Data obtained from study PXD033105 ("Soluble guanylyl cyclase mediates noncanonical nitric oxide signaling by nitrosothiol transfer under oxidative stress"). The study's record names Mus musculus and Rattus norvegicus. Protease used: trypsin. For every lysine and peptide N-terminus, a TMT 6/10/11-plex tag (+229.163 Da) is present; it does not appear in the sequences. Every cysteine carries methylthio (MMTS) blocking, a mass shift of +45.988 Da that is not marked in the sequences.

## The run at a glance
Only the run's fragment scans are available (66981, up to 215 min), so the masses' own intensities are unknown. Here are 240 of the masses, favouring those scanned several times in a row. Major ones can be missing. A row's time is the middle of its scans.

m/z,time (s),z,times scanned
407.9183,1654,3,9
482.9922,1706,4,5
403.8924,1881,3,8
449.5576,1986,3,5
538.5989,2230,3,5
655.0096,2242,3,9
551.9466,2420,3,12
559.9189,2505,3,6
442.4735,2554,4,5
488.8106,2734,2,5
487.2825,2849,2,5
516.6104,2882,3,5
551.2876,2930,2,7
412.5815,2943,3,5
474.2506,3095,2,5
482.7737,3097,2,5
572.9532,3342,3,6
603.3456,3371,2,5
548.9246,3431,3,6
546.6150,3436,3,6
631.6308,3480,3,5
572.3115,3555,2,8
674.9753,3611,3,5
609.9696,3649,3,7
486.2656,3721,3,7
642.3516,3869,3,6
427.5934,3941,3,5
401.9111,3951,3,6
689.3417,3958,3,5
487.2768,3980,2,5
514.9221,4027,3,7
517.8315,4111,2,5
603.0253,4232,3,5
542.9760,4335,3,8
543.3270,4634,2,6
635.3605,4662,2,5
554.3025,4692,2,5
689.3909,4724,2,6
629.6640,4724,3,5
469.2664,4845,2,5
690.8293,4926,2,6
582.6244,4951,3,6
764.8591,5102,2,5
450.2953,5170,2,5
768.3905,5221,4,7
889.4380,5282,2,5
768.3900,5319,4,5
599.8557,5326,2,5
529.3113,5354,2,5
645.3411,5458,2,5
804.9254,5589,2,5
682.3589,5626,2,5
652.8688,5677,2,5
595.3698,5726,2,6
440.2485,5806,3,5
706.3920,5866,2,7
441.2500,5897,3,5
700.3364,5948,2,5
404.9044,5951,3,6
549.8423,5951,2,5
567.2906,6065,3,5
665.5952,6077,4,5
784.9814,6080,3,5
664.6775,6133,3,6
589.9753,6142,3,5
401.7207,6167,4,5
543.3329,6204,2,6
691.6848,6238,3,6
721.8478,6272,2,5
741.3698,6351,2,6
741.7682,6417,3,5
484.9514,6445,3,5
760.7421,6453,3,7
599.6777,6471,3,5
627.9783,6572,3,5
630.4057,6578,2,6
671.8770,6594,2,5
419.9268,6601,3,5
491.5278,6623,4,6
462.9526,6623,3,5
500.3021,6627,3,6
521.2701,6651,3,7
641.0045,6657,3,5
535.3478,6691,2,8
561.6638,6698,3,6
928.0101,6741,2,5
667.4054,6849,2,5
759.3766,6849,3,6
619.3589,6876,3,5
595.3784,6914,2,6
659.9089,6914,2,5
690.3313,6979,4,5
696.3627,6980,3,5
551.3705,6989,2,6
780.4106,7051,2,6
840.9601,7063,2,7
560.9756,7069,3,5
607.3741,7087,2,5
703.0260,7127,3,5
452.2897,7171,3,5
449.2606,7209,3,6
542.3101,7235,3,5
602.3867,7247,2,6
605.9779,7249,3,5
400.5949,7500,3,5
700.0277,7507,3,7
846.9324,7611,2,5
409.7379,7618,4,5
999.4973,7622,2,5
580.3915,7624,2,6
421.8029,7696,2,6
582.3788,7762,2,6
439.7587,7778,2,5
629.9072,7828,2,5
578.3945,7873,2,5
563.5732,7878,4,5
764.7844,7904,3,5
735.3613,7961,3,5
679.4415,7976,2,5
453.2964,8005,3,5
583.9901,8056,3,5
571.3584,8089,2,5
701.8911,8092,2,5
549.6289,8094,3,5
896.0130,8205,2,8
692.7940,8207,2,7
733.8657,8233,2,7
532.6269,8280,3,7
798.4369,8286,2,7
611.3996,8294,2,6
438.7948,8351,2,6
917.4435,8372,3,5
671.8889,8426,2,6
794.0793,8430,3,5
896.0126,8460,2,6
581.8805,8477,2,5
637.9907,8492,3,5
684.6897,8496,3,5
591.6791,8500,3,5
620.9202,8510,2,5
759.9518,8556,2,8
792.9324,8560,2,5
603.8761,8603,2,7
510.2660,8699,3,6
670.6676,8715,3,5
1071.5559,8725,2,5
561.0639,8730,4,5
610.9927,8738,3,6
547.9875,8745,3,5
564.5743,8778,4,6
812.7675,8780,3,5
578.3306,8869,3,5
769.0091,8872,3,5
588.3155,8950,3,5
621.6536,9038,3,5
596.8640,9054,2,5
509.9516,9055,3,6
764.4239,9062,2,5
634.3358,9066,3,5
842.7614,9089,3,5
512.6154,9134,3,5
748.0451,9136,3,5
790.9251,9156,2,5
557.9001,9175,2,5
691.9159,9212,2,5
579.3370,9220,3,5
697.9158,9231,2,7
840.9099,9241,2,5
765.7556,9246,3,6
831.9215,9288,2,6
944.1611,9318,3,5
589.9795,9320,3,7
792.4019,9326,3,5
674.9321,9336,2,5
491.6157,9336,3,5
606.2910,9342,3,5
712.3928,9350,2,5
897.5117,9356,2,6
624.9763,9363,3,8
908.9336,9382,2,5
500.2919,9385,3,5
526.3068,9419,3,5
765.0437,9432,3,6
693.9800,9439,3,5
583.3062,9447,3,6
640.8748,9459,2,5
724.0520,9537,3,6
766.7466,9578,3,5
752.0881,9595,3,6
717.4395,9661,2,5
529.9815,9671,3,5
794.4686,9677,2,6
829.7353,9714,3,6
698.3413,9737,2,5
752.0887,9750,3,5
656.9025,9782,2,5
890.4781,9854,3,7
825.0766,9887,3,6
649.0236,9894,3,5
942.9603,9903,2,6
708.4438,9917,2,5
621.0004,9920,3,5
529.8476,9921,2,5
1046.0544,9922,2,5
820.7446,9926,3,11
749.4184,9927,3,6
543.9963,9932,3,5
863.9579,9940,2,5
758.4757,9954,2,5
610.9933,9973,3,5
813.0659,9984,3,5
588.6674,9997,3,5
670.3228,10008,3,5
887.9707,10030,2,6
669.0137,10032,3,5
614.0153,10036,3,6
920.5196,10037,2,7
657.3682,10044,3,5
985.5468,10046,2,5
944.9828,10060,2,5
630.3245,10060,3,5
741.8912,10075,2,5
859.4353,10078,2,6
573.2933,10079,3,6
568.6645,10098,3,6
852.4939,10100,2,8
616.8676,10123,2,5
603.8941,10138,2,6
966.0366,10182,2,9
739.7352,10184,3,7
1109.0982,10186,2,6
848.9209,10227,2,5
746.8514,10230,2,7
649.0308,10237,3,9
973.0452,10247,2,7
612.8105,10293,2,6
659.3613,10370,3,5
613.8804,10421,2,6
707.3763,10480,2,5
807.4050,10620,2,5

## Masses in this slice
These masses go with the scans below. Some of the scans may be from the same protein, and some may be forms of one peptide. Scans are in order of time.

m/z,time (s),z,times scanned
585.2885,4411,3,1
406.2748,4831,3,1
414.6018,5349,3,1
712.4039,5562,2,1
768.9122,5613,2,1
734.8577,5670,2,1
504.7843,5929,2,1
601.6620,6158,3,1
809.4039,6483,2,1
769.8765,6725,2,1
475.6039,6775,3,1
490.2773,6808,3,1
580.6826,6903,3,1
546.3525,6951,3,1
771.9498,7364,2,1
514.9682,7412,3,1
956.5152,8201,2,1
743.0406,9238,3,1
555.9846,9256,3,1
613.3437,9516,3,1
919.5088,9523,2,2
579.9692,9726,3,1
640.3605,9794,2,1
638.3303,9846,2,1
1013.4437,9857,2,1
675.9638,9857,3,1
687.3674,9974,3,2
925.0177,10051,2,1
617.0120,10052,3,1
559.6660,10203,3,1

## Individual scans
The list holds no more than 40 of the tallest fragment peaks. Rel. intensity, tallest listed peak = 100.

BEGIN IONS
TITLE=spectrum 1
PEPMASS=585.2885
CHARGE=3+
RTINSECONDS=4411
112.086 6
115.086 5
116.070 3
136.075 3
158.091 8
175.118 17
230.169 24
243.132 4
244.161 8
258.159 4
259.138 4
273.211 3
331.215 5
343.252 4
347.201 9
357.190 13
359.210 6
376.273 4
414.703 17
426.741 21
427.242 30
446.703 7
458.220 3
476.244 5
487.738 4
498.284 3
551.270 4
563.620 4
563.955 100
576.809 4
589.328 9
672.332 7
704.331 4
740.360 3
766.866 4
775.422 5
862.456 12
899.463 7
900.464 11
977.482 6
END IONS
Peak assignments: [(175.118, "y1 +R"), (347.201, "y3 +AT"), (476.244, "y4 +E"), (589.328, "y5 +L"), (775.422, "y7 +SV"), (862.456, "y8 +S"), (977.482, "y9 +D"), (359.210, "b1 +E"), (258.159, "b2^2+ +R"), (446.703, "b5^2+ +M(ox)DD"), (704.331, "b10^2+"), (158.091, "y1-NH3"), (259.138, "y2-NH3"), (498.284, "b2-NH3"), (331.215, "a1"), (563.955, "prec-CH4SO^3+"), (112.086, "Imm-R-NH3"), (230.169, "whole tag")]
Call: ERM(ox)DDSSVLEATR
Confidence: 99%
Close rivals: none
Source protein: A-kinase anchor protein 2 (Akap2, Q5U301, Rattus norvegicus) (or a close relative)

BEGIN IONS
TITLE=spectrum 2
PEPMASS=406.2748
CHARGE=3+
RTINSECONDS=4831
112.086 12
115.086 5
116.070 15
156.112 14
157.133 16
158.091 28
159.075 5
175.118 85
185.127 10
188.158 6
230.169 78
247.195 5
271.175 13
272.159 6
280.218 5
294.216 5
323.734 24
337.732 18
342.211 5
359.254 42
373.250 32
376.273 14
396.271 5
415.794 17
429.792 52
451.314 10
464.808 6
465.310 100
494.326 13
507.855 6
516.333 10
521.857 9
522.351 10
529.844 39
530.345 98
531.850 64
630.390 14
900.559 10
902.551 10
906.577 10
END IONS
Peak assignments: [(175.118, "y1 +R"), (630.390, "y6"), (294.216, "b1^2+ +K"), (337.732, "b2^2+ +S"), (373.250, "b3^2+ +A"), (429.792, "b4^2+ +L"), (465.310, "b5^2+ +A"), (521.857, "b6^2+ +L"), (158.091, "y1-NH3"), (271.175, "y2-NH3"), (342.211, "y3-NH3"), (272.159, "int(SAL)"), (112.086, "Imm-R-NH3"), (230.169, "whole tag")]
Call: KSALALR
Confidence: 98%
Close rivals: none
Source protein: A-kinase anchor protein 2 (Akap2, Q5U301, Rattus norvegicus) (or a close relative)

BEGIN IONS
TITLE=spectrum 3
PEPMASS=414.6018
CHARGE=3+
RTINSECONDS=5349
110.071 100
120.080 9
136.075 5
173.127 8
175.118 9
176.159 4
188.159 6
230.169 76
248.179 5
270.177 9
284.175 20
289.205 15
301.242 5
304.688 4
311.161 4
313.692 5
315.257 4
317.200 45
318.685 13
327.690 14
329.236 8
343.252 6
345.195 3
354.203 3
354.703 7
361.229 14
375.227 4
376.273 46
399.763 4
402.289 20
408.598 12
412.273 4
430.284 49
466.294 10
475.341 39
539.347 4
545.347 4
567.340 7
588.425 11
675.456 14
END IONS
Peak assignments: [(376.273, "y1 +K"), (475.341, "y2 +V"), (588.425, "y3 +L"), (675.456, "y4 +S"), (317.200, "b1 +S"), (430.284, "b2 +L"), (567.340, "b3 +H"), (284.175, "b3^2+"), (327.690, "b4^2+ +S"), (412.273, "b2-H2O"), (318.685, "b4-H2O^2+"), (375.227, "b5-H2O^2+"), (289.205, "a1"), (402.289, "a2"), (539.347, "a3"), (408.598, "prec-H2O^3+"), (110.071, "Imm-H"), (230.169, "whole tag")]
Call: SLHSLVK
Confidence: 85%
Close rivals: SLHSIVK (confidence 15%)
The I/L forms fit the peaks equally well.
Source protein: MAGUK p55 subfamily member 7 (Mpp7, Q5U2Y3, Rattus norvegicus)

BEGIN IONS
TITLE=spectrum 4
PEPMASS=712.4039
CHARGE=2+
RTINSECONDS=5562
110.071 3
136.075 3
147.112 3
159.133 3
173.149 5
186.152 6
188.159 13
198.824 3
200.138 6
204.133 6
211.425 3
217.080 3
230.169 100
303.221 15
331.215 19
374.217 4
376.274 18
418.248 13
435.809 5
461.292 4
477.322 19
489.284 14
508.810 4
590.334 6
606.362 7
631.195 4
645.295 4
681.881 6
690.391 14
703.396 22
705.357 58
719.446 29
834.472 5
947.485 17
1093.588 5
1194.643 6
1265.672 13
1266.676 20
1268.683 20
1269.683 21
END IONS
Peak assignments: [(376.274, "y1 +K"), (477.322, "y2 +T"), (606.362, "y3 +Q(deam)"), (719.446, "y4 +L"), (834.472, "y5 +D"), (1093.588, "y8 +SAT"), (331.215, "b1 +T"), (418.248, "b2 +S"), (489.284, "b3 +A"), (590.334, "b4 +T"), (705.357, "b5 +D"), (947.485, "b7 +LQ(deam)"), (303.221, "a1"), (461.292, "a3"), (703.396, "prec-H2O^2+"), (217.080, "int(TD)"), (230.169, "whole tag")]
Call: TSATDLQ(deam)TK
Confidence: 99%
Close rivals: none
Source protein: 3'(2'),5'-bisphosphate nucleotidase 1 (Bpnt1, Q9Z1N4, Rattus norvegicus)

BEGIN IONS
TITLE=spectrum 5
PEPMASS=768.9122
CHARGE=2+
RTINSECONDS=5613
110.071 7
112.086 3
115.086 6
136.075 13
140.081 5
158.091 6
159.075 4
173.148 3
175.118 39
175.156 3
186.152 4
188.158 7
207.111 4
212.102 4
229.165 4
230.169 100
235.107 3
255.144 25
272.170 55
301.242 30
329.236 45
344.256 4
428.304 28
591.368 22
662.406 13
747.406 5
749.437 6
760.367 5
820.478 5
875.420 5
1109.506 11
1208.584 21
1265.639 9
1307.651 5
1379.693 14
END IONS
Peak assignments: [(175.118, "y1 +R"), (272.170, "y2 +P"), (875.420, "y9"), (1109.506, "y11 +YA"), (1208.584, "y12 +V"), (329.236, "b1 +V"), (428.304, "b2 +V"), (591.368, "b3 +Y"), (662.406, "b4 +A"), (749.437, "b5 +S"), (820.478, "b6 +A"), (1265.639, "b11"), (158.091, "y1-NH3"), (255.144, "y2-NH3"), (301.242, "a1"), (159.075, "int(AS)"), (207.111, "int(YA-CO)"), (235.107, "int(YA)"), (112.086, "Imm-R-NH3"), (136.075, "Imm-Y"), (230.169, "whole tag")]
Call: VVYASATGASEPR
Confidence: 99%
Close rivals: none
Source protein: Protein strawberry notch homolog 1 (Sbno1, Q5BJL5, Rattus norvegicus) (or a close relative)

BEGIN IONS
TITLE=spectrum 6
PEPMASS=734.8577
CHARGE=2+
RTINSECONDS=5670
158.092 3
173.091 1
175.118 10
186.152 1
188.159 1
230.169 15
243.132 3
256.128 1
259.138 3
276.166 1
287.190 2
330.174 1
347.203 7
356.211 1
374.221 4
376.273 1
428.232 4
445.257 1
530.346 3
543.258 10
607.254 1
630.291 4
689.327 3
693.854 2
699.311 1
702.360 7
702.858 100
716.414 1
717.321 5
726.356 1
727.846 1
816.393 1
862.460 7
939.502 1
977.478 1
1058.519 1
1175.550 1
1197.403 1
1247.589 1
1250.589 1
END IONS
Compared with scan 1, the neutral mass is about 285.14 Da lighter. Shared peaks include that scan's y1, y3, y8 and y9.
Peak assignments: [(175.118, "y1 +R"), (276.166, "y2 +T"), (347.203, "y3 +A"), (862.460, "y8"), (977.478, "y9 +D"), (607.254, "b3 +M(ox)DD"), (158.092, "y1-NH3"), (259.138, "y2-NH3"), (330.174, "y3-NH3"), (428.232, "b2-CH4SO"), (543.258, "b3-CH4SO"), (630.291, "b4-CH4SO"), (717.321, "b5-CH4SO"), (816.393, "b6-CH4SO"), (1058.519, "b8-CH4SO"), (1175.550, "b9-H2O"), (702.858, "prec-CH4SO^2+"), (230.169, "whole tag")]
Call: M(ox)DDSSVLEATR
Confidence: 99%
Close rivals: none
Source protein: A-kinase anchor protein 2 (Akap2, Q5U301, Rattus norvegicus) (or a close relative)

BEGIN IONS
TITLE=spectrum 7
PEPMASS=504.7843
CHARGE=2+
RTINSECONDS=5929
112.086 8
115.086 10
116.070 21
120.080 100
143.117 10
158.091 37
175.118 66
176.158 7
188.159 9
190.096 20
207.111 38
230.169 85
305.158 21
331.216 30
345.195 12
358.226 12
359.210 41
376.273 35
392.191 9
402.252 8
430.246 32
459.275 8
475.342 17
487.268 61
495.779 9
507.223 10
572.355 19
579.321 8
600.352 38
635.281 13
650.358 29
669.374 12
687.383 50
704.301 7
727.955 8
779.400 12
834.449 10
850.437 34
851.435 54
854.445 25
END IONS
Peak assignments: [(175.118, "y1 +R"), (579.321, "y5"), (650.358, "y6 +A"), (359.210, "b1 +E"), (430.246, "b2 +A"), (487.268, "b3 +G"), (600.352, "b4 +L"), (687.383, "b5 +S"), (834.449, "b6 +F"), (158.091, "y1-NH3"), (305.158, "y2-NH3"), (392.191, "y3-NH3"), (669.374, "b5-H2O"), (331.216, "a1"), (402.252, "a2"), (459.275, "a3"), (572.355, "a4"), (495.779, "prec-H2O^2+"), (112.086, "Imm-R-NH3"), (120.080, "Imm-F"), (230.169, "whole tag")]
Call: EAGLSFR
Confidence: 99%
Close rivals: none
Source protein: MAGUK p55 subfamily member 7 (Mpp7, Q5U2Y3, Rattus norvegicus)

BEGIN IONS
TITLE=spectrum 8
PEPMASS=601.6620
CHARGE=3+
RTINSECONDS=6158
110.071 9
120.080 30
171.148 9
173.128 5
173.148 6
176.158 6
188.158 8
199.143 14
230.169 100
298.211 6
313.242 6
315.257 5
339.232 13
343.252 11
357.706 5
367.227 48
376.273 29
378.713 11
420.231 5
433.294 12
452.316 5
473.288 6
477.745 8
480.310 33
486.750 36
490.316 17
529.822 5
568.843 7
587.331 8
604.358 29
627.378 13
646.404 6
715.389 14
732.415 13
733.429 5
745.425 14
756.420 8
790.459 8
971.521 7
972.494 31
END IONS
Peak assignments: [(376.273, "y1 +K"), (490.316, "y2 +N"), (604.358, "y3 +N"), (732.415, "y4 +Q"), (367.227, "b1 +H"), (480.310, "b2 +L"), (627.378, "b3 +F"), (756.420, "b4 +E"), (378.713, "b4^2+"), (972.494, "b6 +TD"), (486.750, "b6^2+"), (473.288, "y2-NH3"), (587.331, "y3-NH3"), (715.389, "y4-NH3"), (420.231, "b5-H2O^2+"), (477.745, "b6-H2O^2+"), (339.232, "a1"), (452.316, "a2"), (110.071, "Imm-H"), (120.080, "Imm-F"), (230.169, "whole tag")]
Call: HLFETDVQNNK
Confidence: 99%
Close rivals: none
Source protein: MAGUK p55 subfamily member 7 (Mpp7, Q5U2Y3, Rattus norvegicus)

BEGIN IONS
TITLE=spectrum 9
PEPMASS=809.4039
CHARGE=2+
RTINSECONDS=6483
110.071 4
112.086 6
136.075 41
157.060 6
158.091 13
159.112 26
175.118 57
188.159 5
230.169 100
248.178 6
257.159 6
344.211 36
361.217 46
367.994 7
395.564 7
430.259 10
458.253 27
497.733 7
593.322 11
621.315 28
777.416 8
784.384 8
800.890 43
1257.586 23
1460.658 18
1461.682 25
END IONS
Peak assignments: [(175.118, "y1 +R"), (361.217, "y3 +SV"), (344.211, "b1 +N"), (458.253, "b2 +N"), (621.315, "b3 +Y"), (784.384, "b4 +Y"), (1257.586, "b9"), (158.091, "y1-NH3"), (257.159, "y2-NH3"), (430.259, "a2"), (593.322, "a3"), (800.890, "prec-NH3^2+"), (112.086, "Imm-R-NH3"), (136.075, "Imm-Y"), (230.169, "whole tag")]
Call: NNYYGTSIDSVR
Confidence: 99%
Close rivals: none
Source protein: MAGUK p55 subfamily member 7 (Mpp7, Q5U2Y3, Rattus norvegicus)

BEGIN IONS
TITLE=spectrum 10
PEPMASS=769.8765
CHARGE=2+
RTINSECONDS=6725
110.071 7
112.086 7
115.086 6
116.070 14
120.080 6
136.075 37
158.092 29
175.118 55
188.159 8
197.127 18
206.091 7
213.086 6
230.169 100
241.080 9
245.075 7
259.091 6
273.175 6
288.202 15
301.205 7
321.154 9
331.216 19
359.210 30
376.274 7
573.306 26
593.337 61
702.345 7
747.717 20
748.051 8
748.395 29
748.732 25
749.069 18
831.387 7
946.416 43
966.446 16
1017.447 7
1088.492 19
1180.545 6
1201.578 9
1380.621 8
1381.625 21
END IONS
Peak assignments: [(175.118, "y1 +R"), (593.337, "y5"), (966.446, "y8 +EED"), (1180.545, "y10 +VD"), (359.210, "b1 +E"), (573.306, "b3 +VD"), (702.345, "b4 +E"), (831.387, "b5 +E"), (946.416, "b6 +D"), (1017.447, "b7 +A"), (1088.492, "b8 +A"), (1201.578, "b9 +L"), (158.092, "y1-NH3"), (321.154, "y2-NH3"), (331.216, "a1"), (241.080, "int(EE-H2O)"), (245.075, "int(DE)"), (259.091, "int(EE)"), (112.086, "Imm-R-NH3"), (136.075, "Imm-Y"), (230.169, "whole tag")]
Call: EVDEEDAALYR
Confidence: 99%
Close rivals: none
Source protein: Chaperone Ric-8A (Ric8a, Q80ZG1, Rattus norvegicus)

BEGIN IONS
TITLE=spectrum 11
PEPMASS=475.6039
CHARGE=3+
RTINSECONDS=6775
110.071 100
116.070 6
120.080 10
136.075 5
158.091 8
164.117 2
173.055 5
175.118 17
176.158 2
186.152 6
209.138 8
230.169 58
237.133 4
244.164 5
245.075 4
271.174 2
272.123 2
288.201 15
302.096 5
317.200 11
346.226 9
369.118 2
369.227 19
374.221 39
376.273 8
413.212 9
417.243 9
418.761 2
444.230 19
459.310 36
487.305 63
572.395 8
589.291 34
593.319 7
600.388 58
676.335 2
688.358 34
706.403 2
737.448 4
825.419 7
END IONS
Peak assignments: [(175.118, "y1 +R"), (288.201, "y2 +L"), (417.243, "y3 +E"), (589.291, "y5 +GD"), (688.358, "y6 +V"), (825.419, "y7 +H"), (413.212, "y7^2+"), (317.200, "b1 +S"), (374.221, "b2 +G"), (487.305, "b3 +L"), (600.388, "b4 +I"), (737.448, "b5 +H"), (369.227, "b5^2+"), (418.761, "b6^2+ +V"), (158.091, "y1-NH3"), (271.174, "y2-NH3"), (346.226, "a2"), (459.310, "a3"), (572.395, "a4"), (173.055, "int(GD)"), (209.138, "int(HV-CO)"), (237.133, "int(HV)"), (245.075, "int(DE)"), (272.123, "int(VGD)"), (302.096, "int(GDE)"), (110.071, "Imm-H"), (230.169, "whole tag")]
Call: SGLIHVGDELR
Confidence: 99%
Close rivals: none
Source protein: MAGUK p55 subfamily member 7 (Mpp7, Q5U2Y3, Rattus norvegicus)

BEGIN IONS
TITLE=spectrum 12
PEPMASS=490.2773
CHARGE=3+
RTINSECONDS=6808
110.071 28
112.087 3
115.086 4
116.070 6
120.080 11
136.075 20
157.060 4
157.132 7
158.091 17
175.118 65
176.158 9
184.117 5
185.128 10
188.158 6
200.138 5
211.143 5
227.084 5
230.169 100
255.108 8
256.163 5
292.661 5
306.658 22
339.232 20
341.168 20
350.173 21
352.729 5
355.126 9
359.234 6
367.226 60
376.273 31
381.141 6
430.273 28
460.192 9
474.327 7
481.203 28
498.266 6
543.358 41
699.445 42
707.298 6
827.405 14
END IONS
Peak assignments: [(175.118, "y1 +R"), (359.234, "y3 +AL"), (430.273, "y4 +A"), (543.358, "y5 +L"), (699.445, "y7 +GV"), (367.226, "b1 +H"), (184.117, "b1^2+"), (498.266, "b2 +M"), (306.658, "b3^2+ +N"), (350.173, "b4^2+ +S"), (827.405, "b6 +AG"), (158.091, "y1-NH3"), (341.168, "b4-H2O^2+"), (339.232, "a1"), (157.132, "int(LA-CO)"), (185.128, "int(LA)"), (256.163, "int(LAA)"), (110.071, "Imm-H"), (112.087, "Imm-R-NH3"), (230.169, "whole tag")]
Call: HMNSAGVLAALR
Confidence: 99%
Close rivals: none
Source protein: 3'(2'),5'-bisphosphate nucleotidase 1 (Bpnt1, Q9Z1N4, Rattus norvegicus)

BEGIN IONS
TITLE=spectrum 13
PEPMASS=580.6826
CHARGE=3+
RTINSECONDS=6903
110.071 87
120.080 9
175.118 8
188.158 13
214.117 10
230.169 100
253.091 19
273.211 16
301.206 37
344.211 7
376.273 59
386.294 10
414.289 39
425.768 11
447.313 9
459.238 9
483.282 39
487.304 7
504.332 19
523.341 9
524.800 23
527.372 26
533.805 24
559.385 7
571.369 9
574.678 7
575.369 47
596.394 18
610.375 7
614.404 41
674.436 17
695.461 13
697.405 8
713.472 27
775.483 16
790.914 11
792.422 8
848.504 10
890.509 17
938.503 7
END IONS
Peak assignments: [(376.273, "y1 +K"), (504.332, "y2 +Q"), (575.369, "y3 +A"), (674.436, "y4 +V"), (775.483, "y5 +T"), (890.509, "y6 +D"), (301.206, "b1 +A"), (414.289, "b2 +L"), (527.372, "b3 +L"), (614.404, "b4 +S"), (713.472, "b5 +V"), (425.768, "b6^2+ +H"), (483.282, "b7^2+ +D"), (533.805, "b8^2+ +T"), (487.304, "y2-NH3"), (596.394, "b4-H2O"), (695.461, "b5-H2O"), (524.800, "b8-H2O^2+"), (273.211, "a1"), (386.294, "a2"), (574.678, "prec-H2O^3+"), (253.091, "int(HD)"), (110.071, "Imm-H"), (230.169, "whole tag")]
Call: ALLSVHDTVAQK
Confidence: 99%
Close rivals: none
Source protein: MAGUK p55 subfamily member 7 (Mpp7, Q5U2Y3, Rattus norvegicus)

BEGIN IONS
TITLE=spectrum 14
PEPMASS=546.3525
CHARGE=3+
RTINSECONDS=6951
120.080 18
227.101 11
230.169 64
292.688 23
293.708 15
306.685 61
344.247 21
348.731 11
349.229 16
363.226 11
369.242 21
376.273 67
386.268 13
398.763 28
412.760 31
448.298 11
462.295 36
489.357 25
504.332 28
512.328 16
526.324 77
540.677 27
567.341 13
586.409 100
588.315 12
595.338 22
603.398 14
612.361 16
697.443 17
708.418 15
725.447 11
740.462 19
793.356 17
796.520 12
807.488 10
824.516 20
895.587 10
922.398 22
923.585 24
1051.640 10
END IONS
Peak assignments: [(376.273, "y1 +K"), (489.357, "y2 +L"), (586.409, "y3 +P"), (293.708, "y3^2+"), (386.268, "b1 +R"), (612.361, "b3 +PE"), (306.685, "b3^2+"), (725.447, "b4 +I"), (363.226, "b4^2+"), (824.516, "b5 +V"), (412.760, "b5^2+"), (923.585, "b6 +V"), (462.295, "b6^2+"), (1051.640, "b7 +Q"), (526.324, "b7^2+"), (697.443, "y4-NH3"), (595.338, "b3-NH3"), (708.418, "b4-NH3"), (807.488, "b5-NH3"), (796.520, "a5"), (895.587, "a6"), (540.677, "prec-NH3^3+"), (227.101, "int(PE)"), (230.169, "whole tag")]
Call: RPEIVVQPLK
Confidence: 99%
Close rivals: none
Source protein: MAGUK p55 subfamily member 7 (Mpp7, Q5U2Y3, Rattus norvegicus)

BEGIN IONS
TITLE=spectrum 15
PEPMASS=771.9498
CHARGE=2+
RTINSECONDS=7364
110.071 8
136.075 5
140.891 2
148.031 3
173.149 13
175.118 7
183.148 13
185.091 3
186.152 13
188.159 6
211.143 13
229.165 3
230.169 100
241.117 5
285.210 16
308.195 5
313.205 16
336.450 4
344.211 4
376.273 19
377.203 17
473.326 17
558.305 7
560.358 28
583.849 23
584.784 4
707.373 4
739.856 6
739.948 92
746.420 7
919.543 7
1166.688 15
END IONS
Peak assignments: [(376.273, "y1 +K"), (473.326, "y2 +P"), (560.358, "y3 +S"), (746.420, "y5 +AD"), (1166.688, "y9"), (583.849, "y9^2+"), (377.203, "b1 +M(ox)"), (919.543, "b7-CH4SO"), (739.948, "prec-CH4SO^2+"), (308.195, "int(PPL)"), (230.169, "whole tag")]
Call: M(ox)PPLIADSPK
Confidence: 99%
Close rivals: none
Source protein: 5'-AMP-activated protein kinase catalytic subunit alpha-2 (Prkaa2, Q09137, Rattus norvegicus)

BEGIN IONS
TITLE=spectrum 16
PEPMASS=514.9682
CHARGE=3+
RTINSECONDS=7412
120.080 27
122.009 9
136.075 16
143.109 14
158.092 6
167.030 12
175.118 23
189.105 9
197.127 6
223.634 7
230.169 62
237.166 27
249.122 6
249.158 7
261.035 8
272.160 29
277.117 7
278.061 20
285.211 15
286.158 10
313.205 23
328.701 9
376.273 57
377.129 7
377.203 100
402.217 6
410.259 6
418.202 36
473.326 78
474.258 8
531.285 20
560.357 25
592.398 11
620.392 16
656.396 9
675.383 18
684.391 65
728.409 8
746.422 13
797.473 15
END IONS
Same neutral mass as scan 15, in a different charge state. The peaks in common include scan 15's b1, y1, y2, y3 and y5.
Peak assignments: [(376.273, "y1 +K"), (473.326, "y2 +P"), (237.166, "y2^2+"), (560.357, "y3 +S"), (675.383, "y4 +D"), (746.422, "y5 +A"), (377.203, "b1 +M(ox)"), (474.258, "b2 +P"), (684.391, "b4 +PL"), (797.473, "b5 +I"), (728.409, "y5-H2O"), (410.259, "b2-CH4SO"), (620.392, "b4-CH4SO"), (656.396, "a4"), (230.169, "whole tag")]
Call: M(ox)PPLIADSPK
Confidence: 99%
Close rivals: none
Source protein: 5'-AMP-activated protein kinase catalytic subunit alpha-2 (Prkaa2, Q09137, Rattus norvegicus)

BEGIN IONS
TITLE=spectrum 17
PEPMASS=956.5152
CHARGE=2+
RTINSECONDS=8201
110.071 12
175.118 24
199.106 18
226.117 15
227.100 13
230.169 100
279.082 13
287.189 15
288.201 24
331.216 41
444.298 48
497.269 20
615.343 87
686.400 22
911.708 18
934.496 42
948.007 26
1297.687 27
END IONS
Peak assignments: [(175.118, "y1 +R"), (288.201, "y2 +L"), (615.343, "y5 +TPE"), (331.216, "b1 +T"), (444.298, "b2 +L"), (686.400, "b4 +NQ"), (1297.687, "b10"), (497.269, "y4-NH3"), (948.007, "prec-NH3^2+"), (199.106, "int(TP)"), (226.117, "int(PQ)"), (227.100, "int(PE)"), (230.169, "whole tag")]
Call: TLNQLGTPQDTPELR
Confidence: 90%
Close rivals: none
Source protein: Syntaxin-7 (Stx7, O70257, Rattus norvegicus)

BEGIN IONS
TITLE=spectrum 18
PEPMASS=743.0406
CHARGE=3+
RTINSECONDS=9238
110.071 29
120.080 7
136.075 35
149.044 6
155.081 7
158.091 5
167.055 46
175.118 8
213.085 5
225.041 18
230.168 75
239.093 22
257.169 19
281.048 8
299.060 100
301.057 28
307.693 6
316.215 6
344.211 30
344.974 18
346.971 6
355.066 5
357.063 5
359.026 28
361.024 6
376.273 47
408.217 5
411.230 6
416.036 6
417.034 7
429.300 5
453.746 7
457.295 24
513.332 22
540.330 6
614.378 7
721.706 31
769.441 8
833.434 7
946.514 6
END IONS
Peak assignments: [(376.273, "y1 +K"), (513.332, "y2 +H"), (257.169, "y2^2+"), (614.378, "y3 +T"), (307.693, "y3^2+"), (453.746, "y5^2+ +YE"), (344.211, "b1 +N"), (457.295, "b2 +L"), (833.434, "b5 +M(ox)QT"), (946.514, "b6 +L"), (540.330, "b3-CH4SO"), (769.441, "b5-CH4SO"), (316.215, "a1"), (429.300, "a2"), (721.706, "prec-CH4SO^3+"), (110.071, "Imm-H"), (136.075, "Imm-Y"), (230.168, "whole tag")]
Call: NLM(ox)QTLMEDYETHK
Confidence: 99%
Close rivals: none
Source protein: A-kinase anchor protein 2 (Akap2, Q5U301, Rattus norvegicus) (or a close relative)

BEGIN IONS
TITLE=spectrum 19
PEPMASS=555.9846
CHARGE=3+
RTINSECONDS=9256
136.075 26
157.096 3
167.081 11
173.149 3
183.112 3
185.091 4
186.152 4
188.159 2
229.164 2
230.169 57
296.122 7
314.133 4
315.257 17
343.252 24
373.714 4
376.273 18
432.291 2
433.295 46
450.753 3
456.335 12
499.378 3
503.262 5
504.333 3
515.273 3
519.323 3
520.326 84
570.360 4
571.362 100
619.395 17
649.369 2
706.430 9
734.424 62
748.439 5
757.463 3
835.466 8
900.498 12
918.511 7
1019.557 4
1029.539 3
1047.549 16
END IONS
Peak assignments: [(376.273, "y1 +K"), (433.295, "y2 +G"), (520.326, "y3 +S"), (619.395, "y4 +V"), (748.439, "y5 +E"), (835.466, "y6 +S"), (343.252, "b1 +I"), (456.335, "b2 +L"), (571.362, "b3 +D"), (734.424, "b4 +Y"), (918.511, "b6 +PS"), (1047.549, "b7 +E"), (900.498, "b6-H2O"), (1029.539, "b7-H2O"), (315.257, "a1"), (706.430, "a4"), (1019.557, "a7"), (157.096, "int(PS-CO)"), (167.081, "int(PS-H2O)"), (185.091, "int(PS)"), (296.122, "int(PSE-H2O)"), (314.133, "int(PSE)"), (136.075, "Imm-Y"), (230.169, "whole tag")]
Call: ILDYPSEVSGK
Confidence: 99%
Close rivals: none
Source protein: Muscular LMNA-interacting protein (Mlip, A0A096MK47, Rattus norvegicus)

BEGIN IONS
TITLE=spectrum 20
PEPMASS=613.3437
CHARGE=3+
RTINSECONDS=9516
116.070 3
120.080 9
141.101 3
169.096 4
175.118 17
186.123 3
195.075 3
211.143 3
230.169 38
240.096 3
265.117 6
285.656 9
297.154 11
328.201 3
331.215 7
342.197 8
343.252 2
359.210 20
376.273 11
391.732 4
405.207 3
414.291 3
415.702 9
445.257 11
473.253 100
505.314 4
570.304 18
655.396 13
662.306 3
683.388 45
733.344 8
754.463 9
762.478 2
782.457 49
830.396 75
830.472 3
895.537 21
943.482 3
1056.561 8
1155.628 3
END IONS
Peak assignments: [(175.118, "y1 +R"), (405.207, "y3 +TE"), (662.306, "y5 +QE"), (733.344, "y6 +A"), (830.396, "y7 +P"), (415.702, "y7^2+"), (943.482, "y8 +L"), (1056.561, "y9 +I"), (1155.628, "y10 +V"), (359.210, "b1 +E"), (473.253, "b2 +N"), (570.304, "b3 +P"), (683.388, "b4 +L"), (782.457, "b5 +V"), (895.537, "b6 +I"), (331.215, "a1"), (445.257, "a2"), (655.396, "a4"), (754.463, "a5"), (141.101, "int(PA-CO)"), (169.096, "int(PA)"), (211.143, "int(PL)"), (297.154, "int(PAQ)"), (230.169, "whole tag")]
Call: ENPLVILPAQETER
Confidence: 99%
Close rivals: none
Source protein: Chaperone Ric-8A (Ric8a, Q80ZG1, Rattus norvegicus)

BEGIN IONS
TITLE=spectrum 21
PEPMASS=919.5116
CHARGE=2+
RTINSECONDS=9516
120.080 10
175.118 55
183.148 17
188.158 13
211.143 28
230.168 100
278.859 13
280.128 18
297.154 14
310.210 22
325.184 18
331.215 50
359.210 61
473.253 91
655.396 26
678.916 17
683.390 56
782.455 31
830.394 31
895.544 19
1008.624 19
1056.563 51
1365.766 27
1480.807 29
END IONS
The same neutral mass as scan 20, in a different charge state and at about the same time. Shared peaks include scan 20's b1, b2, b4, b5, b6, y1, y7 and y9.
Peak assignments: [(175.118, "y1 +R"), (830.394, "y7"), (1056.563, "y9 +IL"), (1365.766, "y12 +PLV"), (359.210, "b1 +E"), (473.253, "b2 +N"), (683.390, "b4 +PL"), (782.455, "b5 +V"), (895.544, "b6 +I"), (1008.624, "b7 +L"), (331.215, "a1"), (655.396, "a4"), (183.148, "int(PL-CO)"), (211.143, "int(PL)"), (297.154, "int(PAQ)"), (310.210, "int(PLV)"), (325.184, "int(NPL)"), (230.168, "whole tag")]
Call: ENPLVILPAQETER
Confidence: 99%
Close rivals: none
Source protein: Chaperone Ric-8A (Ric8a, Q80ZG1, Rattus norvegicus)

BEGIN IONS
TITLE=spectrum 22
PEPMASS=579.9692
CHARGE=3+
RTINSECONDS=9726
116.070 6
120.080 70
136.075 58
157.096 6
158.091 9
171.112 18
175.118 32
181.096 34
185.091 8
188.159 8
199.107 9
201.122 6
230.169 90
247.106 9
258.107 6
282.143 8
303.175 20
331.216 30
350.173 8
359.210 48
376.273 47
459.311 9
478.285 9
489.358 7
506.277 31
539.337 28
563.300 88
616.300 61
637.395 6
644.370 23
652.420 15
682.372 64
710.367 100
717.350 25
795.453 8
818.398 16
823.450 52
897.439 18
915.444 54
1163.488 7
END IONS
Peak assignments: [(175.118, "y1 +R"), (303.175, "y2 +Q"), (616.300, "y5 +PSE"), (717.350, "y6 +T"), (818.398, "y7 +T"), (915.444, "y8 +P"), (359.210, "b1 +E"), (506.277, "b2 +F"), (563.300, "b3 +G"), (710.367, "b4 +F"), (823.450, "b5 +L"), (158.091, "y1-NH3"), (350.173, "y6-H2O^2+"), (897.439, "y8-H2O"), (331.216, "a1"), (478.285, "a2"), (682.372, "a4"), (795.453, "a5"), (157.096, "int(PS-CO)"), (171.112, "int(PT-CO)"), (181.096, "int(PT-H2O)"), (185.091, "int(PS)"), (199.107, "int(PT)"), (258.107, "int(EQ)"), (120.080, "Imm-F"), (230.169, "whole tag")]
Call: EFGFLPTTPSEQR
Confidence: 99%
Close rivals: none
Source protein: Syntaxin-7 (Stx7, O70257, Rattus norvegicus)

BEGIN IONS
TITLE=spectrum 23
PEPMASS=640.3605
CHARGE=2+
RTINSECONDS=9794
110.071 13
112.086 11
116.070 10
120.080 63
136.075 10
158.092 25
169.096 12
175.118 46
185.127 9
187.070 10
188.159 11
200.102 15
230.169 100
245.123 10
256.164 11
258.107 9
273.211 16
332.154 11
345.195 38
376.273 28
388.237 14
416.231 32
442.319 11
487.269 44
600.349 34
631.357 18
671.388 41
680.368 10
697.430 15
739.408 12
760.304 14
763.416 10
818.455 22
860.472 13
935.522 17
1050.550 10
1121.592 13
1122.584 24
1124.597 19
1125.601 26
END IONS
Peak assignments: [(175.118, "y1 +R"), (680.368, "y6"), (935.522, "y9 +AAL"), (345.195, "b1 +D"), (416.231, "b2 +A"), (487.269, "b3 +A"), (600.349, "b4 +L"), (671.388, "b5 +A"), (818.455, "b6 +F"), (158.092, "y1-NH3"), (245.123, "y2-NH3"), (332.154, "y3-NH3"), (388.237, "a2"), (631.357, "prec-H2O^2+"), (185.127, "int(AL)"), (256.164, "int(AAL)"), (112.086, "Imm-R-NH3"), (120.080, "Imm-F"), (230.169, "whole tag")]
Call: DAALAFLSSR
Confidence: 99%
Close rivals: none
Source protein: U5 small nuclear ribonucleoprotein TSSC4 (Tssc4, Q5XIB1, Rattus norvegicus)

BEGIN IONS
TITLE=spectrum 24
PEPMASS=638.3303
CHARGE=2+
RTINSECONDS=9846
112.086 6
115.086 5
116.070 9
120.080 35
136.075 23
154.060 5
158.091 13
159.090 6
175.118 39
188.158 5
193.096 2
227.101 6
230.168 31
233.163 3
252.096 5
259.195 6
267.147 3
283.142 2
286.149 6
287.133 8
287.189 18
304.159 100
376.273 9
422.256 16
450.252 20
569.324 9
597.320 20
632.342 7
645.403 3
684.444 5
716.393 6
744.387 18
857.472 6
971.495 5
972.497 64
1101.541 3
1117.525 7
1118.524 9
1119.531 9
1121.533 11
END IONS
Peak assignments: [(175.118, "y1 +R"), (304.159, "y2 +E"), (287.189, "b1 +G"), (450.252, "b2 +Y"), (597.320, "b3 +F"), (744.387, "b4 +F"), (857.472, "b5 +L"), (972.497, "b6 +D"), (1101.541, "b7 +E"), (158.091, "y1-NH3"), (286.149, "y2-H2O"), (287.133, "y2-NH3"), (259.195, "a1"), (422.256, "a2"), (569.324, "a3"), (716.393, "a4"), (112.086, "Imm-R-NH3"), (120.080, "Imm-F"), (136.075, "Imm-Y"), (230.168, "whole tag")]
Call: GYFFLDER
Confidence: 99%
Close rivals: none
Source protein: PDZ and LIM domain protein 4 (Pdlim4, P36202, Rattus norvegicus)

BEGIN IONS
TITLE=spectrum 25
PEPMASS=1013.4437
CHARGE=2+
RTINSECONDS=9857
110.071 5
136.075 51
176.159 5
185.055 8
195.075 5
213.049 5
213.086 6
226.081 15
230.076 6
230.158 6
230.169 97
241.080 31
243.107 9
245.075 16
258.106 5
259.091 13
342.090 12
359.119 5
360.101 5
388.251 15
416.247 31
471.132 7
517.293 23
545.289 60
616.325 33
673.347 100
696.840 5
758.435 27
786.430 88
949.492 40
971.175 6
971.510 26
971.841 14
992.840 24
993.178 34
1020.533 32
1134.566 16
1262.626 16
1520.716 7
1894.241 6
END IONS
Peak assignments: [(416.247, "b1 +W"), (545.289, "b2 +E"), (616.325, "b3 +A"), (673.347, "b4 +G"), (786.430, "b5 +I"), (949.492, "b6 +Y"), (1020.533, "b7 +A"), (1134.566, "b8 +N"), (1262.626, "b9 +Q"), (1520.716, "b11 +EE"), (245.075, "y2-NH3"), (359.119, "y3-H2O"), (360.101, "y3-NH3"), (388.251, "a1"), (517.293, "a2"), (758.435, "a5"), (230.076, "int(DN)"), (241.080, "int(EE-H2O)"), (243.107, "int(NQ)"), (258.106, "int(QE)"), (259.091, "int(EE)"), (136.075, "Imm-Y"), (230.169, "whole tag")]
Call: WEAGIYANQEEEDNE
Confidence: 99%
Close rivals: none
Source protein: A-kinase anchor protein 2 (Akap2, Q5U301, Rattus norvegicus) (or a close relative)

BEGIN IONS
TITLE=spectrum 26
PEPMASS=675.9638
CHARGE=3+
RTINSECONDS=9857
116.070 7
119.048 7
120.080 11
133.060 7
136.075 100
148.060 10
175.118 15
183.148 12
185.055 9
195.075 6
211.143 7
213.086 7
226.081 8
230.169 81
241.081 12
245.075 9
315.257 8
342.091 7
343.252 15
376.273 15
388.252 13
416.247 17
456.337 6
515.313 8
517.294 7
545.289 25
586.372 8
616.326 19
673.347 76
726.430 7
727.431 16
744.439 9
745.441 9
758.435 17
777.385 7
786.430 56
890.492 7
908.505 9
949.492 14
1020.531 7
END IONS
Same neutral mass as scan 25, in a different charge state and at about the same time. Recurring here: scan 25's b1, b2, b3, b4, b5, b6 and b7.
Peak assignments: [(148.060, "y1 +E"), (416.247, "b1 +W"), (545.289, "b2 +E"), (616.326, "b3 +A"), (673.347, "b4 +G"), (786.430, "b5 +I"), (949.492, "b6 +Y"), (1020.531, "b7 +A"), (245.075, "y2-NH3"), (388.252, "a1"), (517.294, "a2"), (758.435, "a5"), (136.075, "Imm-Y"), (230.169, "whole tag")]
Call: WEAGIYANQEEEDNE
Confidence: 99%
Close rivals: none
Source protein: A-kinase anchor protein 2 (Akap2, Q5U301, Rattus norvegicus) (or a close relative)

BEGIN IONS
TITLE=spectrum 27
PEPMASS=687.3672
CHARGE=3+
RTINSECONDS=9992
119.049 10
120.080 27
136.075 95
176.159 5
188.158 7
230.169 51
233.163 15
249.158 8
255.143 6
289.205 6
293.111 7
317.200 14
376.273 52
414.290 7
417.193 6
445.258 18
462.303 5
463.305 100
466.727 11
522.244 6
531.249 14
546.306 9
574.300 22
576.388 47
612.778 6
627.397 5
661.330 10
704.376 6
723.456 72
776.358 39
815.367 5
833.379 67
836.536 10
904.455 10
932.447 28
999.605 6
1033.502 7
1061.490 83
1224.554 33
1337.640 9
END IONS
Peak assignments: [(376.273, "y1 +K"), (463.305, "y2 +S"), (576.388, "y3 +I"), (723.456, "y4 +F"), (836.536, "y5 +I"), (999.605, "y6 +Y"), (317.200, "b1 +S"), (445.258, "b2 +Q"), (574.300, "b3 +E"), (661.330, "b4 +S"), (776.358, "b5 +D"), (833.379, "b6 +G"), (932.447, "b7 +V"), (1061.490, "b8 +E"), (1224.554, "b9 +Y"), (1337.640, "b10 +I"), (815.367, "b6-H2O"), (289.205, "a1"), (546.306, "a3"), (904.455, "a7"), (293.111, "int(EY)"), (120.080, "Imm-F"), (136.075, "Imm-Y"), (230.169, "whole tag")]
Call: SQESDGVEYIFISK
Confidence: 99%
Close rivals: none
Source protein: MAGUK p55 subfamily member 7 (Mpp7, Q5U2Y3, Rattus norvegicus)

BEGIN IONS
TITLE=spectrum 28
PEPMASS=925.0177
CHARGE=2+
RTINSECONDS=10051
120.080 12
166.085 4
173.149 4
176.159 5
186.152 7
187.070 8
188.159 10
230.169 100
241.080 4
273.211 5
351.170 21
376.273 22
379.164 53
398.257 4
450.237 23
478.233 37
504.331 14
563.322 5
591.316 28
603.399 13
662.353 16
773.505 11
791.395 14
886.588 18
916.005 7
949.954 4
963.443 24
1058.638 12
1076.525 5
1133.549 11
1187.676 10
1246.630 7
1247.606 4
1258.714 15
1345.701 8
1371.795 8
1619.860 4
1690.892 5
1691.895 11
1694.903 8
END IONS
Peak assignments: [(376.273, "y1 +K"), (504.331, "y2 +Q"), (603.399, "y3 +V"), (773.505, "y5 +GI"), (886.588, "y6 +L"), (1058.638, "y8 +GD"), (1187.676, "y9 +E"), (1258.714, "y10 +A"), (1371.795, "y11 +I"), (379.164, "b1 +C"), (478.233, "b2 +V"), (591.316, "b3 +I"), (662.353, "b4 +A"), (791.395, "b5 +E"), (963.443, "b7 +GD"), (1076.525, "b8 +L"), (1133.549, "b9 +G"), (1246.630, "b10 +I"), (1345.701, "b11 +V"), (351.170, "a1"), (450.237, "a2"), (563.322, "a3"), (916.005, "prec-H2O^2+"), (187.070, "int(EG)"), (230.169, "whole tag")]
Call: CVIAEGDLGIVQK
Confidence: 99%
Close rivals: none
Source protein: 3'(2'),5'-bisphosphate nucleotidase 1 (Bpnt1, Q9Z1N4, Rattus norvegicus)

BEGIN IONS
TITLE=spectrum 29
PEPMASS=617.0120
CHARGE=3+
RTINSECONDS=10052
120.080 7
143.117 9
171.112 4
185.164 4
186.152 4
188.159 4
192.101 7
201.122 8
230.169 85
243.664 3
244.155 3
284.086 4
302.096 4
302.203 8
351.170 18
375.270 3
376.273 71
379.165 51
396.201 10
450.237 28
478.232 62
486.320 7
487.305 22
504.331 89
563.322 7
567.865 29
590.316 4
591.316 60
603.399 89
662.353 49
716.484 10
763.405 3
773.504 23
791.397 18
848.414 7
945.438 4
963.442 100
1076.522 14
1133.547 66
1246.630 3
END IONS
Same neutral mass as scan 28, in a different charge state and at about the same time. Shared peaks include that scan's b7, b8, b9, b10, y1, y2, y3 and y5.
Peak assignments: [(376.273, "y1 +K"), (504.331, "y2 +Q"), (603.399, "y3 +V"), (302.203, "y3^2+"), (716.484, "y4 +I"), (773.504, "y5 +G"), (379.165, "b1 +C"), (478.232, "b2 +V"), (591.316, "b3 +I"), (662.353, "b4 +A"), (791.397, "b5 +E"), (848.414, "b6 +G"), (963.442, "b7 +D"), (1076.522, "b8 +L"), (1133.547, "b9 +G"), (1246.630, "b10 +I"), (486.320, "y2-H2O"), (487.305, "y2-NH3"), (244.155, "y2-NH3^2+"), (945.438, "b7-H2O"), (351.170, "a1"), (450.237, "a2"), (563.322, "a3"), (763.405, "a5"), (143.117, "int(LG-CO)"), (171.112, "int(LG)"), (284.086, "int(EGD-H2O)"), (302.096, "int(EGD)"), (230.169, "whole tag")]
Call: CVIAEGDLGIVQK
Confidence: 99%
Close rivals: none
Source protein: 3'(2'),5'-bisphosphate nucleotidase 1 (Bpnt1, Q9Z1N4, Rattus norvegicus)

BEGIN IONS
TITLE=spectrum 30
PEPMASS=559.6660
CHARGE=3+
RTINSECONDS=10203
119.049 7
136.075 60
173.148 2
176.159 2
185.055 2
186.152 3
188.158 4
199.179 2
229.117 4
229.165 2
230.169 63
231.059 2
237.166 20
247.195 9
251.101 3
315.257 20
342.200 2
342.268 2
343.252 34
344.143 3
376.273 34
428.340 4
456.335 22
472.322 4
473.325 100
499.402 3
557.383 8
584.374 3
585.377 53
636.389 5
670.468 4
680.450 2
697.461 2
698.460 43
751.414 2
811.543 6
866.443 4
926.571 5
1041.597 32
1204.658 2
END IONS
Peak assignments: none made
Call: no reliable match

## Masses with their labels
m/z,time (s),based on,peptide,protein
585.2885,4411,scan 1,ERM(ox)DDSSVLEATR,Akap2 (or a close relative)
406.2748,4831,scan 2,KSALALR,Akap2 (or a close relative)
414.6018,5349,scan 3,SLHSLVK,Mpp7
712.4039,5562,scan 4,TSATDLQ(deam)TK,Bpnt1
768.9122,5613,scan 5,VVYASATGASEPR,Sbno1 (or a close relative)
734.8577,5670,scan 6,M(ox)DDSSVLEATR,Akap2 (or a close relative)
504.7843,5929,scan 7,EAGLSFR,Mpp7
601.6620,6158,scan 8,HLFETDVQNNK,Mpp7
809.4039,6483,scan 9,NNYYGTSIDSVR,Mpp7
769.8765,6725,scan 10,EVDEEDAALYR,Ric8a
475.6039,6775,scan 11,SGLIHVGDELR,Mpp7
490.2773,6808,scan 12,HMNSAGVLAALR,Bpnt1
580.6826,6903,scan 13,ALLSVHDTVAQK,Mpp7
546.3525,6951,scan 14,RPEIVVQPLK,Mpp7
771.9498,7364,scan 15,M(ox)PPLIADSPK,Prkaa2
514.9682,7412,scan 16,M(ox)PPLIADSPK,Prkaa2
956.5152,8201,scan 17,TLNQLGTPQDTPELR,Stx7
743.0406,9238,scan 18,NLM(ox)QTLMEDYETHK,Akap2 (or a close relative)
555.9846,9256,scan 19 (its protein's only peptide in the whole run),ILDYPSEVSGK,Mlip (rests on one peptide)
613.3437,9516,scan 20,ENPLVILPAQETER,Ric8a
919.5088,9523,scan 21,ENPLVILPAQETER,Ric8a
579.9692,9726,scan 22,EFGFLPTTPSEQR,Stx7
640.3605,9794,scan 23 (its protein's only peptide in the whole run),DAALAFLSSR,Tssc4 (rests on one peptide)
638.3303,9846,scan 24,GYFFLDER,Pdlim4
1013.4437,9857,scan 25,WEAGIYANQEEEDNE,Akap2 (or a close relative)
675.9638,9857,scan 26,WEAGIYANQEEEDNE,Akap2 (or a close relative)
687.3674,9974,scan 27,SQESDGVEYIFISK,Mpp7
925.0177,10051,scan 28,CVIAEGDLGIVQK,Bpnt1
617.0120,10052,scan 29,CVIAEGDLGIVQK,Bpnt1
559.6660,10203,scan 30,not assigned,-

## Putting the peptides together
- Scans 1, 2, 6, 18, 25 and 26: 5 peptides of A-kinase anchor protein 2 (Akap2, Q5U301, Rattus norvegicus). These scans cover residues 814-827, 832-844 and 849-870 of its 870 residues. Each could also come from a close relative.
- Scans 3, 7, 8, 9, 11, 13, 14 and 27: 8 peptides of MAGUK p55 subfamily member 7 (Mpp7, Q5U2Y3, Rattus norvegicus). These scans cover residues 46-52, 106-117, 176-186, 251-257, 302-311, 409-433 and 442-453 of its 576 residues.
- Scans 4, 12, 28 and 29: 3 peptides of 3'(2'),5'-bisphosphate nucleotidase 1 (Bpnt1, Q9Z1N4, Rattus norvegicus). These scans cover residues 28-49 and 278-289 of its 308 residues.
- Scans 10, 20 and 21: 2 peptides of Chaperone Ric-8A (Ric8a, Q80ZG1, Rattus norvegicus). These scans cover residues 206-219 and 238-248 of its 530 residues.
- Scans 17 and 22: 2 peptides of Syntaxin-7 (Stx7, O70257, Rattus norvegicus). These scans cover residues 35-49 and 72-84 of its 261 residues.